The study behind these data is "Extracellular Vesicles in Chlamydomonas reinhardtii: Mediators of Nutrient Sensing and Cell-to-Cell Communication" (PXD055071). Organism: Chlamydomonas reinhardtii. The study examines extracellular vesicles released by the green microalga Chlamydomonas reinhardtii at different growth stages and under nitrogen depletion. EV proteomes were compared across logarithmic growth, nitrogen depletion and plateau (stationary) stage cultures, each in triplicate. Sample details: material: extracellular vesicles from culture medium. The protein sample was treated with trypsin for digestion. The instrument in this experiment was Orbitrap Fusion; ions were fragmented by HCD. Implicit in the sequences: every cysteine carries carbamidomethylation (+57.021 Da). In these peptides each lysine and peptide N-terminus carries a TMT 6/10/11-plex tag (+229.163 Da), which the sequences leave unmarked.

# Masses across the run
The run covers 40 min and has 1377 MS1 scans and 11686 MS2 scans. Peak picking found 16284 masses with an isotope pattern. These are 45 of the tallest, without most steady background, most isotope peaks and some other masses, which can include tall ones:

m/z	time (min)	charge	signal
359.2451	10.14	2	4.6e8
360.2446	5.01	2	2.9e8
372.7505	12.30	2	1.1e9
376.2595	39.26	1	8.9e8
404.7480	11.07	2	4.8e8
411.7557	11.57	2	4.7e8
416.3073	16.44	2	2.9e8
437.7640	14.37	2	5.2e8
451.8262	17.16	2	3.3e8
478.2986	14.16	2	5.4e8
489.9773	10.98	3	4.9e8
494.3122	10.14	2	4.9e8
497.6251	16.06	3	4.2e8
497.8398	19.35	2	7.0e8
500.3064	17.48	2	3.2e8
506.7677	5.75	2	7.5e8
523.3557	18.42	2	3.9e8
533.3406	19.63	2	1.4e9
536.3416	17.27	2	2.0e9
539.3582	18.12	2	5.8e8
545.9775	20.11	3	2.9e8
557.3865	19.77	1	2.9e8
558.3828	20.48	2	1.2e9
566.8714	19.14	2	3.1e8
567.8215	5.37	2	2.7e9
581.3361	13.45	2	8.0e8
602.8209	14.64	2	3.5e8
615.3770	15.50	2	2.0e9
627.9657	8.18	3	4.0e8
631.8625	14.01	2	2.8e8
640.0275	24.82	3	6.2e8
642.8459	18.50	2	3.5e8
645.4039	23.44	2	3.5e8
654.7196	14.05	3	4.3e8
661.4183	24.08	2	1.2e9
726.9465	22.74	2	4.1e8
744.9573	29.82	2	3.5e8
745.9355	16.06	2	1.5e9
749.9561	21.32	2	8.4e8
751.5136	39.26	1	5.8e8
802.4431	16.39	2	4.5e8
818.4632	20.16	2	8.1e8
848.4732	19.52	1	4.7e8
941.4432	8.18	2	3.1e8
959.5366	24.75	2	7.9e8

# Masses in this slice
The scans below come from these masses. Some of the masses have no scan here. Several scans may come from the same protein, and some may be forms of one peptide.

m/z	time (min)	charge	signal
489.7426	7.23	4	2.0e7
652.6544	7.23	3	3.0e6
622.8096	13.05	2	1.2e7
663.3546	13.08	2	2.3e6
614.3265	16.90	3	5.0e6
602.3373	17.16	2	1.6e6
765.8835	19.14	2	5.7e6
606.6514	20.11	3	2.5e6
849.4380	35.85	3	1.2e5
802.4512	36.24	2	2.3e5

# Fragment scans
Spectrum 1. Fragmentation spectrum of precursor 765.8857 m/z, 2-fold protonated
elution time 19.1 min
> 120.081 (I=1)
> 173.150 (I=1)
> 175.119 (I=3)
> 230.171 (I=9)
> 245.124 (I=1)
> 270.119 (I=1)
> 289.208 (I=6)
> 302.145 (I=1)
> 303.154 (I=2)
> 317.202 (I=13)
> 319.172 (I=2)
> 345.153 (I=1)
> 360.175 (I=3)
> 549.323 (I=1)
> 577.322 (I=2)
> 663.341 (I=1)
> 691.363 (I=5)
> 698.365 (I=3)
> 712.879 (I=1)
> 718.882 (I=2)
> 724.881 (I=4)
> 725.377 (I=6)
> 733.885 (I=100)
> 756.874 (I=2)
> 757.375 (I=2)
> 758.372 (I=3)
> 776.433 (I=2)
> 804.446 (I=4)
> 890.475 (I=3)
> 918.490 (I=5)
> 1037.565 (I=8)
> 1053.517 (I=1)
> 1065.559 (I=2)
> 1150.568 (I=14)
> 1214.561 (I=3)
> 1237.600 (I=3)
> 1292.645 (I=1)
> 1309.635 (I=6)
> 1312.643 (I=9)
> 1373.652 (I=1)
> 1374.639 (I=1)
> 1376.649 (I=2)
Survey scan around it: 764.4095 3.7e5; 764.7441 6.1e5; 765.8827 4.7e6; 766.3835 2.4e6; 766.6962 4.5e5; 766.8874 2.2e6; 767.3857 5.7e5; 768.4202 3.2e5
Match: SPYNLNFM(ox)GSR
Certainty: 99%
Next best: none found
Peak assignments: [(733.885, "precursor-CH4SO^2"), (1150.568, "y10-CH4SO"), (317.202, "b1"), (230.171, "intact tag"), (1037.565, "a7"), (289.208, "a1"), (918.490, "b6"), (691.363, "b4"), (804.446, "b5"), (1214.561, "y10"), (175.119, "y1"), (1065.559, "b7"), (757.375, "precursor-NH3^2"), (577.322, "b3"), (756.874, "precursor-H2O^2"), (319.172, "y3"), (549.323, "a3"), (245.124, "y2-NH3"), (302.145, "y3-NH3"), (1292.645, "b10-CH4SO"), (120.081, "imm F"), (1053.517, "y9-CH4SO")]

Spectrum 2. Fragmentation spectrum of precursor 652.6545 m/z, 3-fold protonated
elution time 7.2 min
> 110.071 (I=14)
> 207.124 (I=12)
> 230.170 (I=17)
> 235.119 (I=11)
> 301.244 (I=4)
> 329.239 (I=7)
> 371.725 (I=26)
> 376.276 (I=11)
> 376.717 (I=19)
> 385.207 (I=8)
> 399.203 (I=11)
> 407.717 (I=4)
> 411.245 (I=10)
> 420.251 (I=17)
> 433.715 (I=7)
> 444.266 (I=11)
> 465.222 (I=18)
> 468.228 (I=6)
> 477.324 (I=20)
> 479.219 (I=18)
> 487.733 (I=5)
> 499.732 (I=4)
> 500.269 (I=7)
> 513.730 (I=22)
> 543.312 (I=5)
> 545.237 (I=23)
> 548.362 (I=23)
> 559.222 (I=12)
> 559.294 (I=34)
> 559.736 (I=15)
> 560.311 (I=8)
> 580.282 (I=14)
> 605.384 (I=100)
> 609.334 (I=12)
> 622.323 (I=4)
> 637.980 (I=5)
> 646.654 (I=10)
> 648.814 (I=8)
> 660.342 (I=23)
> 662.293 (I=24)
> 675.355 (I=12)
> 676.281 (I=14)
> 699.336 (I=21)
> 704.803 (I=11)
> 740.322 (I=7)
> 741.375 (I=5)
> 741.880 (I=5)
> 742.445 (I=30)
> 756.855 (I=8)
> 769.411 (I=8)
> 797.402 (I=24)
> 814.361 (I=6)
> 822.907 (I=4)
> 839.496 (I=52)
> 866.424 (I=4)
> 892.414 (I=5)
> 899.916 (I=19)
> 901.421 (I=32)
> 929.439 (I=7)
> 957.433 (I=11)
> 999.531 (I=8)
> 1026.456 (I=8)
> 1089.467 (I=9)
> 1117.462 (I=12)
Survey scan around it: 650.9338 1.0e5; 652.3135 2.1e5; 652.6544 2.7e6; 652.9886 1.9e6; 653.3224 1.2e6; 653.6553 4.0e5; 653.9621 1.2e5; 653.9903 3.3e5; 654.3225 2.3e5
Match: VDDTHCCPHGATK
Certainty: 99%
Next best: none found
Peak assignments: [(605.384, "y4"), (839.496, "y6"), (559.294, "b3"), (742.445, "y5"), (371.725, "y5^2"), (797.402, "b5"), (660.342, "b4"), (548.362, "y3"), (699.336, "y10^2"), (477.324, "y2"), (479.219, "b6^2"), (420.251, "y6^2"), (230.170, "intact tag"), (580.282, "y8^2"), (110.071, "imm H"), (207.124, "internal PH-CO"), (1117.462, "b7"), (376.276, "y1"), (399.203, "b5^2"), (444.266, "b2"), (704.803, "b10^2"), (957.433, "b6"), (235.119, "internal PH"), (646.654, "precursor-H2O^3"), (411.245, "y6-H2O^2"), (1089.467, "a7"), (769.411, "a5"), (756.855, "y11^2"), (999.531, "y7"), (648.814, "y9^2"), (329.239, "b1"), (740.322, "b11^2"), (929.439, "a6"), (500.269, "y7^2"), (814.361, "y12^2"), (301.244, "a1")]

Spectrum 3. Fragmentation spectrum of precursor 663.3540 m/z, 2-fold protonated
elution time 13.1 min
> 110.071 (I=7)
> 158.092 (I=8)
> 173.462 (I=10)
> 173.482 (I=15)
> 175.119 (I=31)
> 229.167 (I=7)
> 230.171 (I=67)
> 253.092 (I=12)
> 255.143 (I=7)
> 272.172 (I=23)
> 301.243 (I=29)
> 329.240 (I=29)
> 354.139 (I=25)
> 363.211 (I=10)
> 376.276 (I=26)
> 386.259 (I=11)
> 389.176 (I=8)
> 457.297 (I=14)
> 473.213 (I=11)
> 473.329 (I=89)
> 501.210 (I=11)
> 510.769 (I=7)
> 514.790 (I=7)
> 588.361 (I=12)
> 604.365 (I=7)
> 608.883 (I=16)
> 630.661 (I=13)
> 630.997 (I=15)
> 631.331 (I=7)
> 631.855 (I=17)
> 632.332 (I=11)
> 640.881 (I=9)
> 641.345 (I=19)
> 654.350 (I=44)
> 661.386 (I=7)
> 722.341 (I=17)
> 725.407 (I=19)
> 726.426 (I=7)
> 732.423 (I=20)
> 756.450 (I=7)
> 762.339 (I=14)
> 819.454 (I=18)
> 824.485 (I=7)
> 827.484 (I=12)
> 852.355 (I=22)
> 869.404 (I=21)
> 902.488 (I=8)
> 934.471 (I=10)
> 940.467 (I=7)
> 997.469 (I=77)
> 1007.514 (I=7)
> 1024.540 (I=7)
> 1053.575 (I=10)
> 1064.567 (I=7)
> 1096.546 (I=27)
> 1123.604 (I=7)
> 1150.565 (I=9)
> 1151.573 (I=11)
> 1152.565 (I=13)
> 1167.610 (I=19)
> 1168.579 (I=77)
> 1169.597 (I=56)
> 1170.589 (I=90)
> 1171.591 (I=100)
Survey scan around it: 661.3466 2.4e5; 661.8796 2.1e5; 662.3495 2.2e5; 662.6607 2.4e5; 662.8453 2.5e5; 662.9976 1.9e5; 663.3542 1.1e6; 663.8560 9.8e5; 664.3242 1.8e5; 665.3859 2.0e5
Match: VGAFGASTSGSR
Certainty: 99%
Next best: none found
Peak assignments: [(997.469, "y11"), (230.171, "intact tag"), (654.350, "precursor-H2O^2"), (175.119, "y1"), (301.243, "a1"), (329.240, "b1"), (869.404, "y9"), (732.423, "b6"), (819.454, "b7"), (722.341, "y8"), (457.297, "b3"), (1151.573, "b11"), (386.259, "b2"), (389.176, "y4-NH3"), (158.092, "y1-NH3"), (902.488, "b8-H2O"), (661.386, "b5"), (604.365, "b4"), (1064.567, "b10")]

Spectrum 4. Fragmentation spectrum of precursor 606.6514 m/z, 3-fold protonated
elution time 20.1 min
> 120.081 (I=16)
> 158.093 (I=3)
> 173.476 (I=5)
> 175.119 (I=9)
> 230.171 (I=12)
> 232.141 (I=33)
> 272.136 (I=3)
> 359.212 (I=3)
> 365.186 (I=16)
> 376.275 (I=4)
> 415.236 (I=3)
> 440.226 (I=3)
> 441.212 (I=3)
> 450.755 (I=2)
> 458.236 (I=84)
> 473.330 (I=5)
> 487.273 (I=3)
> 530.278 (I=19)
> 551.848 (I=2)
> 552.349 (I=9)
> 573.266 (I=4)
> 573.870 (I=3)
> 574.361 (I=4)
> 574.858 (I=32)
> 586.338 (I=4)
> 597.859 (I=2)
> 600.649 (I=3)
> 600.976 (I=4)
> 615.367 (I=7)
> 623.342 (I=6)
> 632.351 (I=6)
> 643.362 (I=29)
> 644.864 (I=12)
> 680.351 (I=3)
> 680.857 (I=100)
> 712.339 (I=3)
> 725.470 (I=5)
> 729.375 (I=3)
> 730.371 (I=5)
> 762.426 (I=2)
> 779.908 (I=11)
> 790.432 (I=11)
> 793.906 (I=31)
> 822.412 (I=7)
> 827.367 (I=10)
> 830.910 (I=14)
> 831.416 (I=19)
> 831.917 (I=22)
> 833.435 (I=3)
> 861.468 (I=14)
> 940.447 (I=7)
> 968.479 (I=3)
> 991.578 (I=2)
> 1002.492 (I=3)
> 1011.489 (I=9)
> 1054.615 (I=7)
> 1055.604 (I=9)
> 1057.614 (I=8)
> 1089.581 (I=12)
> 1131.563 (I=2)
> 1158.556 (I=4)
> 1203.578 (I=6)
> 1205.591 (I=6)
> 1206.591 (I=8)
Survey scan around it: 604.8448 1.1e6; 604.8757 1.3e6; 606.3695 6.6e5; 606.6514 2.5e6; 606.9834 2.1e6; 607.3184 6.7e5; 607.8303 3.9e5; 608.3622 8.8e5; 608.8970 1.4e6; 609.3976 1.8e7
Match: EGNLFALDRDPEGR
Certainty: 99%
Next best: none found
Peak assignments: [(680.857, "b10^2"), (458.236, "y4"), (232.141, "y2"), (793.906, "b12^2"), (643.362, "b4"), (530.278, "b3"), (120.081, "imm F"), (365.186, "y6^2"), (861.468, "b6"), (230.171, "intact tag"), (1089.581, "b8"), (790.432, "b5"), (827.367, "y7-NH3"), (1011.489, "y9-NH3"), (175.119, "y1"), (822.412, "b13^2"), (940.447, "y8-NH3"), (615.367, "a4"), (623.342, "b9^2"), (730.371, "y13^2"), (573.266, "y5"), (600.976, "precursor-NH3^3"), (1158.556, "y10-NH3"), (712.339, "y6-NH3"), (441.212, "y4-NH3"), (158.093, "y1-NH3"), (440.226, "y4-H2O"), (272.136, "internal DR"), (359.212, "b1"), (600.649, "precursor-H2O^3")]

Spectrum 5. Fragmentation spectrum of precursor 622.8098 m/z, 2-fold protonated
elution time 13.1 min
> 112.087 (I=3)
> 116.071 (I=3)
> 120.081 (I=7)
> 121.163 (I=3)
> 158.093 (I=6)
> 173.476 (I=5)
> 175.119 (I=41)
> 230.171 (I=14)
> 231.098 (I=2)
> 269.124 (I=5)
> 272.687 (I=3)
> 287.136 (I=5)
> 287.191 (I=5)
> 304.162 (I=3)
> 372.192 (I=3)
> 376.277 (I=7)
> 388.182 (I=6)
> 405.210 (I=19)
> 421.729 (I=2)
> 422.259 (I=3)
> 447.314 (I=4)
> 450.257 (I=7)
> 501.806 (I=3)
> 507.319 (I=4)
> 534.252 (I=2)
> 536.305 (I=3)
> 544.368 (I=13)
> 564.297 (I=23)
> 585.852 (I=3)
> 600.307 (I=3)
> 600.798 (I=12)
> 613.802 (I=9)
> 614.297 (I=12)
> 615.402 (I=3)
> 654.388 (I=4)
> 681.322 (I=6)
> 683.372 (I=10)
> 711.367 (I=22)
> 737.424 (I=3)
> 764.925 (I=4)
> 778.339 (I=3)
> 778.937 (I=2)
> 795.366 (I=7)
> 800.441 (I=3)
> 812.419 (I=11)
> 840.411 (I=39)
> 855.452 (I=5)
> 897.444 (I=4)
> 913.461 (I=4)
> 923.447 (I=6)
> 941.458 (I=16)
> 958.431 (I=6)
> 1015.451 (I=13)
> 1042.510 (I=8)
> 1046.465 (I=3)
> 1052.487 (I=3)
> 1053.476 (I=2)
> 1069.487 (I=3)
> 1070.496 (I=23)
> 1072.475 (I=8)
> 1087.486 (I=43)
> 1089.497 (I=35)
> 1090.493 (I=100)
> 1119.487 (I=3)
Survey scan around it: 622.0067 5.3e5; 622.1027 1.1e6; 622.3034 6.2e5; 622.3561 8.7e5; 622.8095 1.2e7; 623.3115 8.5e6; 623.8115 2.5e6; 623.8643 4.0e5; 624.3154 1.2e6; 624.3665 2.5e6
Match: GYNFETER
Certainty: 99%
Next best: none found
Peak assignments: [(175.119, "y1"), (840.411, "b5"), (564.297, "b3"), (1070.496, "b7"), (711.367, "b4"), (405.210, "y3"), (941.458, "b6"), (230.171, "intact tag"), (614.297, "precursor-NH3^2"), (812.419, "a5"), (683.372, "a4"), (613.802, "precursor-H2O^2"), (1042.510, "a7"), (450.257, "b2"), (120.081, "imm F"), (795.366, "y6"), (923.447, "b6-H2O"), (388.182, "y3-NH3"), (158.093, "y1-NH3"), (681.322, "y5"), (958.431, "y7"), (287.136, "y2-NH3"), (287.191, "b1"), (913.461, "a6"), (422.259, "a2"), (304.162, "y2"), (112.087, "imm R-NH3"), (1052.487, "b7-H2O"), (778.339, "y6-NH3"), (536.305, "a3"), (231.098, "internal ET"), (534.252, "y4"), (1053.476, "b7-NH3")]

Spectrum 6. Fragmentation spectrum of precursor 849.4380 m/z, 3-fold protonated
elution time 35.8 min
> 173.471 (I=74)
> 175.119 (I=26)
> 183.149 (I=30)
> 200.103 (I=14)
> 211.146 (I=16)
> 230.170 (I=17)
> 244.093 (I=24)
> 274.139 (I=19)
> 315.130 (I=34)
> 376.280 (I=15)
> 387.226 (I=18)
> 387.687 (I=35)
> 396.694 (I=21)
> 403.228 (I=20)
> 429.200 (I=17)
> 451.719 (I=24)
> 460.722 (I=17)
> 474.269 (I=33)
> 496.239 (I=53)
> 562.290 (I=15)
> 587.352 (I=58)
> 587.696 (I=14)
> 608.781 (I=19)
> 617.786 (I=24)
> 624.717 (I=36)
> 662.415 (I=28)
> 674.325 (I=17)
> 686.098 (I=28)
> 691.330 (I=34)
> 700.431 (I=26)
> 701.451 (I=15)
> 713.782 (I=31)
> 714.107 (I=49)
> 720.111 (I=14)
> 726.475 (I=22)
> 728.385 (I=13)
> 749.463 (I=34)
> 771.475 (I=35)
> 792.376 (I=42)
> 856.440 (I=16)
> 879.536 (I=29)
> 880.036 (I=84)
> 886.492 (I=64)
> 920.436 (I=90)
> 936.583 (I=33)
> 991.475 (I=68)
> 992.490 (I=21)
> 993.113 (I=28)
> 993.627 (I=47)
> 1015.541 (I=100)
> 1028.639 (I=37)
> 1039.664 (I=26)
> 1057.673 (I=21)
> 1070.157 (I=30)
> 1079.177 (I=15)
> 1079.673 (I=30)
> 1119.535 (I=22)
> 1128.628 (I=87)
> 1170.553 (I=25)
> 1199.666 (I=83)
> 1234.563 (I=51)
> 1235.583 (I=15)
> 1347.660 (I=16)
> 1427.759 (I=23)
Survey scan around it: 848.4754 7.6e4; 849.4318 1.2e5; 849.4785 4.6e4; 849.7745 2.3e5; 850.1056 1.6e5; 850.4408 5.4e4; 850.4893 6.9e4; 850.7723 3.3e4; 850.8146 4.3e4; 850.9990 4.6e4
Match: QGM(ox)ETQAQDLALEDAILALDR
Certainty: 99%
Next best: none found
Peak assignments: [(1015.541, "y9"), (920.436, "b6"), (1128.628, "y10"), (1199.666, "y11"), (991.475, "b7"), (886.492, "y8"), (587.352, "y5"), (1234.563, "b9"), (792.376, "b5"), (771.475, "y7"), (691.330, "b4"), (315.130, "internal AQD"), (474.269, "y4"), (175.119, "y1"), (700.431, "y6"), (244.093, "internal QD"), (1427.759, "y13"), (1119.535, "b8"), (403.228, "y3"), (429.200, "internal ALED"), (230.170, "intact tag"), (1347.660, "b10"), (856.440, "b6-CH4SO"), (562.290, "b3"), (200.103, "internal QA")]

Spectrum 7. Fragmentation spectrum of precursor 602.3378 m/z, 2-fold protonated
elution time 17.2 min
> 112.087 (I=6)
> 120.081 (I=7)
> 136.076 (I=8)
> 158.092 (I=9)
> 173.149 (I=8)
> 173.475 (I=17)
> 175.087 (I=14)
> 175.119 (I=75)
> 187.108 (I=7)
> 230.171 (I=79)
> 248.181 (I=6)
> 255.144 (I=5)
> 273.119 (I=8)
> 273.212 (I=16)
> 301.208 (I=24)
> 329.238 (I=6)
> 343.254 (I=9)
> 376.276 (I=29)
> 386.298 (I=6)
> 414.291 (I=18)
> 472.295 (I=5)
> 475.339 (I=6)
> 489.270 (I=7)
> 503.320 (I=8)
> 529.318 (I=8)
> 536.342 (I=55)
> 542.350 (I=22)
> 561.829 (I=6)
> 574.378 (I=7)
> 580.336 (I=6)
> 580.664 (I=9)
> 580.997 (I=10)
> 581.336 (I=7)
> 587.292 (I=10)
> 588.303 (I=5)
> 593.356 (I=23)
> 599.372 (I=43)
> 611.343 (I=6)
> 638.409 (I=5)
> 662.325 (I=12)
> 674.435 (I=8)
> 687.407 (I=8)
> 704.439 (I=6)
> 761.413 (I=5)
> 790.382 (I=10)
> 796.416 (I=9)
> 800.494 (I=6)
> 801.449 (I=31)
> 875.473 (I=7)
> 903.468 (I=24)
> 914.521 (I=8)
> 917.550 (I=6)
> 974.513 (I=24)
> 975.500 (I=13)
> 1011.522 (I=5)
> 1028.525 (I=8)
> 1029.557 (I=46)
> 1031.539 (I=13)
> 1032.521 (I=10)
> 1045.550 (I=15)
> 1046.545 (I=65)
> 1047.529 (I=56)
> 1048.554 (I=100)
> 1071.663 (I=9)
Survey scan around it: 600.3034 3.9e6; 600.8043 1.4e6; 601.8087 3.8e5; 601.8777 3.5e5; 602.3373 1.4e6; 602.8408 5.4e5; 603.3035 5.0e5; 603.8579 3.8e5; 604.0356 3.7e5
Match: ALQGW(ox)LDR
Certainty: 90%
Next best: none found
Peak assignments: [(230.171, "intact tag"), (175.119, "y1"), (1029.557, "b7"), (599.372, "b4"), (801.449, "b5"), (301.208, "b1"), (903.468, "y7"), (542.350, "b3"), (414.291, "b2"), (273.212, "a1"), (662.325, "y5"), (587.292, "y4-H2O"), (790.382, "y6"), (158.092, "y1-NH3"), (273.119, "y2-NH3"), (914.521, "b6"), (112.087, "imm R-NH3"), (386.298, "a2")]

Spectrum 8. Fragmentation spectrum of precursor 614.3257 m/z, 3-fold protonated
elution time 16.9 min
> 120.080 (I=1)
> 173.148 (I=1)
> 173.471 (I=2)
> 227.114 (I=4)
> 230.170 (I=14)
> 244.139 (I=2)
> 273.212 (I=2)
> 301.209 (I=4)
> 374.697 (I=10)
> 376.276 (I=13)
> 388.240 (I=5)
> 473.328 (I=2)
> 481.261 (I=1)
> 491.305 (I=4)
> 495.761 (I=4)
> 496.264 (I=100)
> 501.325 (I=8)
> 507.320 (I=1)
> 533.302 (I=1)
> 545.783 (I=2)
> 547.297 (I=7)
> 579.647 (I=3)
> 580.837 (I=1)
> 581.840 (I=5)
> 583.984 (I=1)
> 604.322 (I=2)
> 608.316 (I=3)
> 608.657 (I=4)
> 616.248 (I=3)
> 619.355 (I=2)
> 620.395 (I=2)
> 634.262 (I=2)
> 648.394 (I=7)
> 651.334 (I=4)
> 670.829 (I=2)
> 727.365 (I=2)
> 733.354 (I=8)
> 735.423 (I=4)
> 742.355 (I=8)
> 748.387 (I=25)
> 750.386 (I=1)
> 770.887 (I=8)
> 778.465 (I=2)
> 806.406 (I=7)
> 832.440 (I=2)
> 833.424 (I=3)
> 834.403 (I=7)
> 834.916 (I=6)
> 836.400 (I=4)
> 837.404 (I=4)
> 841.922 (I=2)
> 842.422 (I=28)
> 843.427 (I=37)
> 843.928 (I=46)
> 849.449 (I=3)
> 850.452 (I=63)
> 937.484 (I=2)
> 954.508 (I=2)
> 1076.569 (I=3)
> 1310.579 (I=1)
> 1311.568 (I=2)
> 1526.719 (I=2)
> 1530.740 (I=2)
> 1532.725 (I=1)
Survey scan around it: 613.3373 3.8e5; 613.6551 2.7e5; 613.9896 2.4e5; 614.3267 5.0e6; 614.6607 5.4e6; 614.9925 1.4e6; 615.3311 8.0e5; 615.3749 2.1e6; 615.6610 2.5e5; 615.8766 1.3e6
Match: ASLFSDSRPCDK
Certainty: 99%
Next best: none found
Peak assignments: [(496.264, "y6^2"), (850.452, "b6"), (748.387, "y4"), (230.170, "intact tag"), (376.276, "y1"), (374.697, "y4^2"), (733.354, "b11^2"), (501.325, "b3"), (770.887, "y11^2"), (547.297, "b8^2"), (648.394, "b4"), (388.240, "b2"), (608.657, "precursor-NH3^3"), (651.334, "y3"), (301.209, "b1"), (735.423, "b5"), (491.305, "y2"), (1076.569, "b8-NH3"), (670.829, "y9^2"), (832.440, "b6-H2O"), (473.328, "a3"), (937.484, "b7"), (620.395, "a4"), (727.365, "y10^2"), (244.139, "internal SR"), (273.212, "a1"), (120.080, "imm F")]

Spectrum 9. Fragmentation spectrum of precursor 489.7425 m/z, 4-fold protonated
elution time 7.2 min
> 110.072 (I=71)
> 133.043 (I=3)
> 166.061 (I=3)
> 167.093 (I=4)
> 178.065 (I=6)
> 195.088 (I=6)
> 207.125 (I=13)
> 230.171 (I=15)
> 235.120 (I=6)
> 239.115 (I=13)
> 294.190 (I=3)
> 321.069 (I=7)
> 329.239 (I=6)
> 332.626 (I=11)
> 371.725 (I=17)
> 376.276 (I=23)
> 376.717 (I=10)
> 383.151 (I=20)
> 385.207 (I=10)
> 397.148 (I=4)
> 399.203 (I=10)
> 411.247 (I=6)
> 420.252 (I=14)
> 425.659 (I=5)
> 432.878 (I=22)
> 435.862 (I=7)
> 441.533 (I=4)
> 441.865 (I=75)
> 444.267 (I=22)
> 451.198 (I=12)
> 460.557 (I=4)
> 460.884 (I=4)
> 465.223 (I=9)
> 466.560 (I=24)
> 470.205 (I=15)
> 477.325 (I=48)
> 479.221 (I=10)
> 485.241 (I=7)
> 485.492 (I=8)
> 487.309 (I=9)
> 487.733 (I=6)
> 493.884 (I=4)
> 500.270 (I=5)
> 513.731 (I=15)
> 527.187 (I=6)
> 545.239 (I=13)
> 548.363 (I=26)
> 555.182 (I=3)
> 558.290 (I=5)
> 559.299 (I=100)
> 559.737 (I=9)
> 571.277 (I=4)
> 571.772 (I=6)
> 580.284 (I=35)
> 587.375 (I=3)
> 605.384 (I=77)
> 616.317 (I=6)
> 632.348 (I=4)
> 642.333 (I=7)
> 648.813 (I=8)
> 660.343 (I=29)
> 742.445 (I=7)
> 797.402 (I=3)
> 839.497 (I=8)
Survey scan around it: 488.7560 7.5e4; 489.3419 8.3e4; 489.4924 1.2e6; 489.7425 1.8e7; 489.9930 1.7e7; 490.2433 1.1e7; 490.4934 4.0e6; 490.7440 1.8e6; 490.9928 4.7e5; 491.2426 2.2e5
The same neutral mass as scan 2, in a different charge state and at about the same time. The peaks in common include scan 2's y4, y5, y5^2, y6, y6^2, y7^2, y8^2 and y9^2.
Match: VDDTHCCPHGATK
Certainty: 99%
Next best: none found
Peak assignments: [(559.299, "b3"), (605.384, "y4"), (110.072, "imm H"), (477.325, "y2"), (580.284, "y8^2"), (660.343, "b4"), (548.363, "y3"), (466.560, "y10^3"), (376.276, "y1"), (444.267, "b2"), (432.878, "y9^3"), (371.725, "y5^2"), (230.171, "intact tag"), (470.205, "b10^3"), (420.252, "y6^2"), (207.125, "internal PH-CO"), (239.115, "internal TH"), (451.198, "b9^3"), (479.221, "b6^2"), (399.203, "b5^2"), (839.497, "y6"), (485.492, "precursor-NH3^4"), (648.813, "y9^2"), (485.241, "precursor-H2O^4"), (642.333, "b4-H2O"), (742.445, "y5"), (321.069, "internal CC"), (329.239, "b1"), (411.247, "y6-H2O^2"), (571.772, "y8-NH3^2"), (195.088, "internal HG"), (235.120, "internal PH"), (500.270, "y7^2"), (632.348, "a4"), (571.277, "y8-H2O^2"), (167.093, "internal HG-CO"), (493.884, "b11^3"), (587.375, "y4-H2O"), (555.182, "internal HCCP"), (133.043, "imm C(cam)"), (294.190, "y4-H2O^2"), (797.402, "b5")]

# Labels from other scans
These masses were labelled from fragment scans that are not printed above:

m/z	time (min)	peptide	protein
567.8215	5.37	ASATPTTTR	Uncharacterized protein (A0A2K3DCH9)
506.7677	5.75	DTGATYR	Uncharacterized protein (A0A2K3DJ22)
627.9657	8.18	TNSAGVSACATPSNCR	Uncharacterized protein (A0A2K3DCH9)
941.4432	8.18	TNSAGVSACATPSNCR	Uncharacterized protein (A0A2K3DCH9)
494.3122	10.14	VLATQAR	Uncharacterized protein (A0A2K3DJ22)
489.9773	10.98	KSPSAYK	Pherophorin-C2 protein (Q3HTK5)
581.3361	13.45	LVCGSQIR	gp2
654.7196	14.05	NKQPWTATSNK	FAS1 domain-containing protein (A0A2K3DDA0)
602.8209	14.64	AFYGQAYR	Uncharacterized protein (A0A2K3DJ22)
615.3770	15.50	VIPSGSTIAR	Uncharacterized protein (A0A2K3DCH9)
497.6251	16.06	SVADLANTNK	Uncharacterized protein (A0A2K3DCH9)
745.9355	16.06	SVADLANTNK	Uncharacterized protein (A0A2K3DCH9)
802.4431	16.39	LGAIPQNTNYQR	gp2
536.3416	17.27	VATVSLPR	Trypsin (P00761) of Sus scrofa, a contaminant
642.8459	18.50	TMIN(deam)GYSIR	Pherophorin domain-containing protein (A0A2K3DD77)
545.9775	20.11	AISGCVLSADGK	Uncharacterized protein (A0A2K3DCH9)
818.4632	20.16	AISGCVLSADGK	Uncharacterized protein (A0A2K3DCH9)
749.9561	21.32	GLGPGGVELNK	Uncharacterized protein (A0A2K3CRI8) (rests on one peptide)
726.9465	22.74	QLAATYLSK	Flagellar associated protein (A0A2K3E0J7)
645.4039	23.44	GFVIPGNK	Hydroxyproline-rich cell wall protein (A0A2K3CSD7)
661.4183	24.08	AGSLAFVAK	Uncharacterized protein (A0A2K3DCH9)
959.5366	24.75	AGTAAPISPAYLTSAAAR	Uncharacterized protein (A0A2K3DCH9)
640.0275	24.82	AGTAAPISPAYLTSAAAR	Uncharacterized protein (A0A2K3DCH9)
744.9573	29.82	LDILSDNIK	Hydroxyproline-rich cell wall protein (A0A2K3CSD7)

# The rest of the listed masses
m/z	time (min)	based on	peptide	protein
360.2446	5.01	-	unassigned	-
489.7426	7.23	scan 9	VDDTHCCPHGATK	Pherophorin domain-containing protein (A0A2K3DW03)
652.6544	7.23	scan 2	VDDTHCCPHGATK	Pherophorin domain-containing protein (A0A2K3DW03)
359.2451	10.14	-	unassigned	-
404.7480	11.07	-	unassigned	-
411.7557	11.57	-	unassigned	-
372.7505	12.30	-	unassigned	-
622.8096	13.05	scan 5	GYNFETER	Pherophorin domain-containing protein (A0A2K3DW03)
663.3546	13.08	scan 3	VGAFGASTSGSR	Leucine-rich repeat-containing N-terminal plant-type domain-containing protein (A0A2K3D0L8)
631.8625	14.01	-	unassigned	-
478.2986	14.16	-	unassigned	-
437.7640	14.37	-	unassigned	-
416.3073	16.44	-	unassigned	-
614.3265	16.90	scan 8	ASLFSDSRPCDK	Leucine-rich repeat-containing N-terminal plant-type domain-containing protein (A0A2K3D0L8)
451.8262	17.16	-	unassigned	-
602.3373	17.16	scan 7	ALQGW(ox)LDR	Uncharacterized protein (A0A2K3DLC5)
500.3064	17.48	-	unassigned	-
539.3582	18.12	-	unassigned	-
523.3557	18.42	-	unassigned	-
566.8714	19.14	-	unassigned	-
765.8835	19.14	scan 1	SPYNLNFM(ox)GSR	Pherophorin domain-containing protein (A0A2K3DW03)
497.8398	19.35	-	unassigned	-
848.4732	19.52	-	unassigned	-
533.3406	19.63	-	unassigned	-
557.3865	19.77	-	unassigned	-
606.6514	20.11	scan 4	EGNLFALDRDPEGR	Leucine-rich repeat-containing N-terminal plant-type domain-containing protein (A0A2K3D0L8)
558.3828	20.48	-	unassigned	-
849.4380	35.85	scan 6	QGM(ox)ETQAQDLALEDAILALDR	Uncharacterized protein (A0A2K3DLC5)
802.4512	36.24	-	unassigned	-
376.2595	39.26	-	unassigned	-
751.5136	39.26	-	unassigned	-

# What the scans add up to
- Scans 1, 2, 5 and 9: 3 peptides of Pherophorin domain-containing protein (CHLRE_03g155300v5, A0A2K3DW03). These scans cover residues 73-80, 260-270 and 398-410 of its 756 residues.
- Scans 3, 4 and 8: 3 peptides of Leucine-rich repeat-containing N-terminal plant-type domain-containing protein (CHLRE_13g584450v5, A0A2K3D0L8). These scans cover residues 7927-7938, 9026-9039 and 9372-9383 of its 9388 residues.
- Scans 6 and 7: 2 peptides of Uncharacterized protein (CHLRE_07g351050v5, A0A2K3DLC5). These scans cover residues 441-448 and 476-496 of its 592 residues.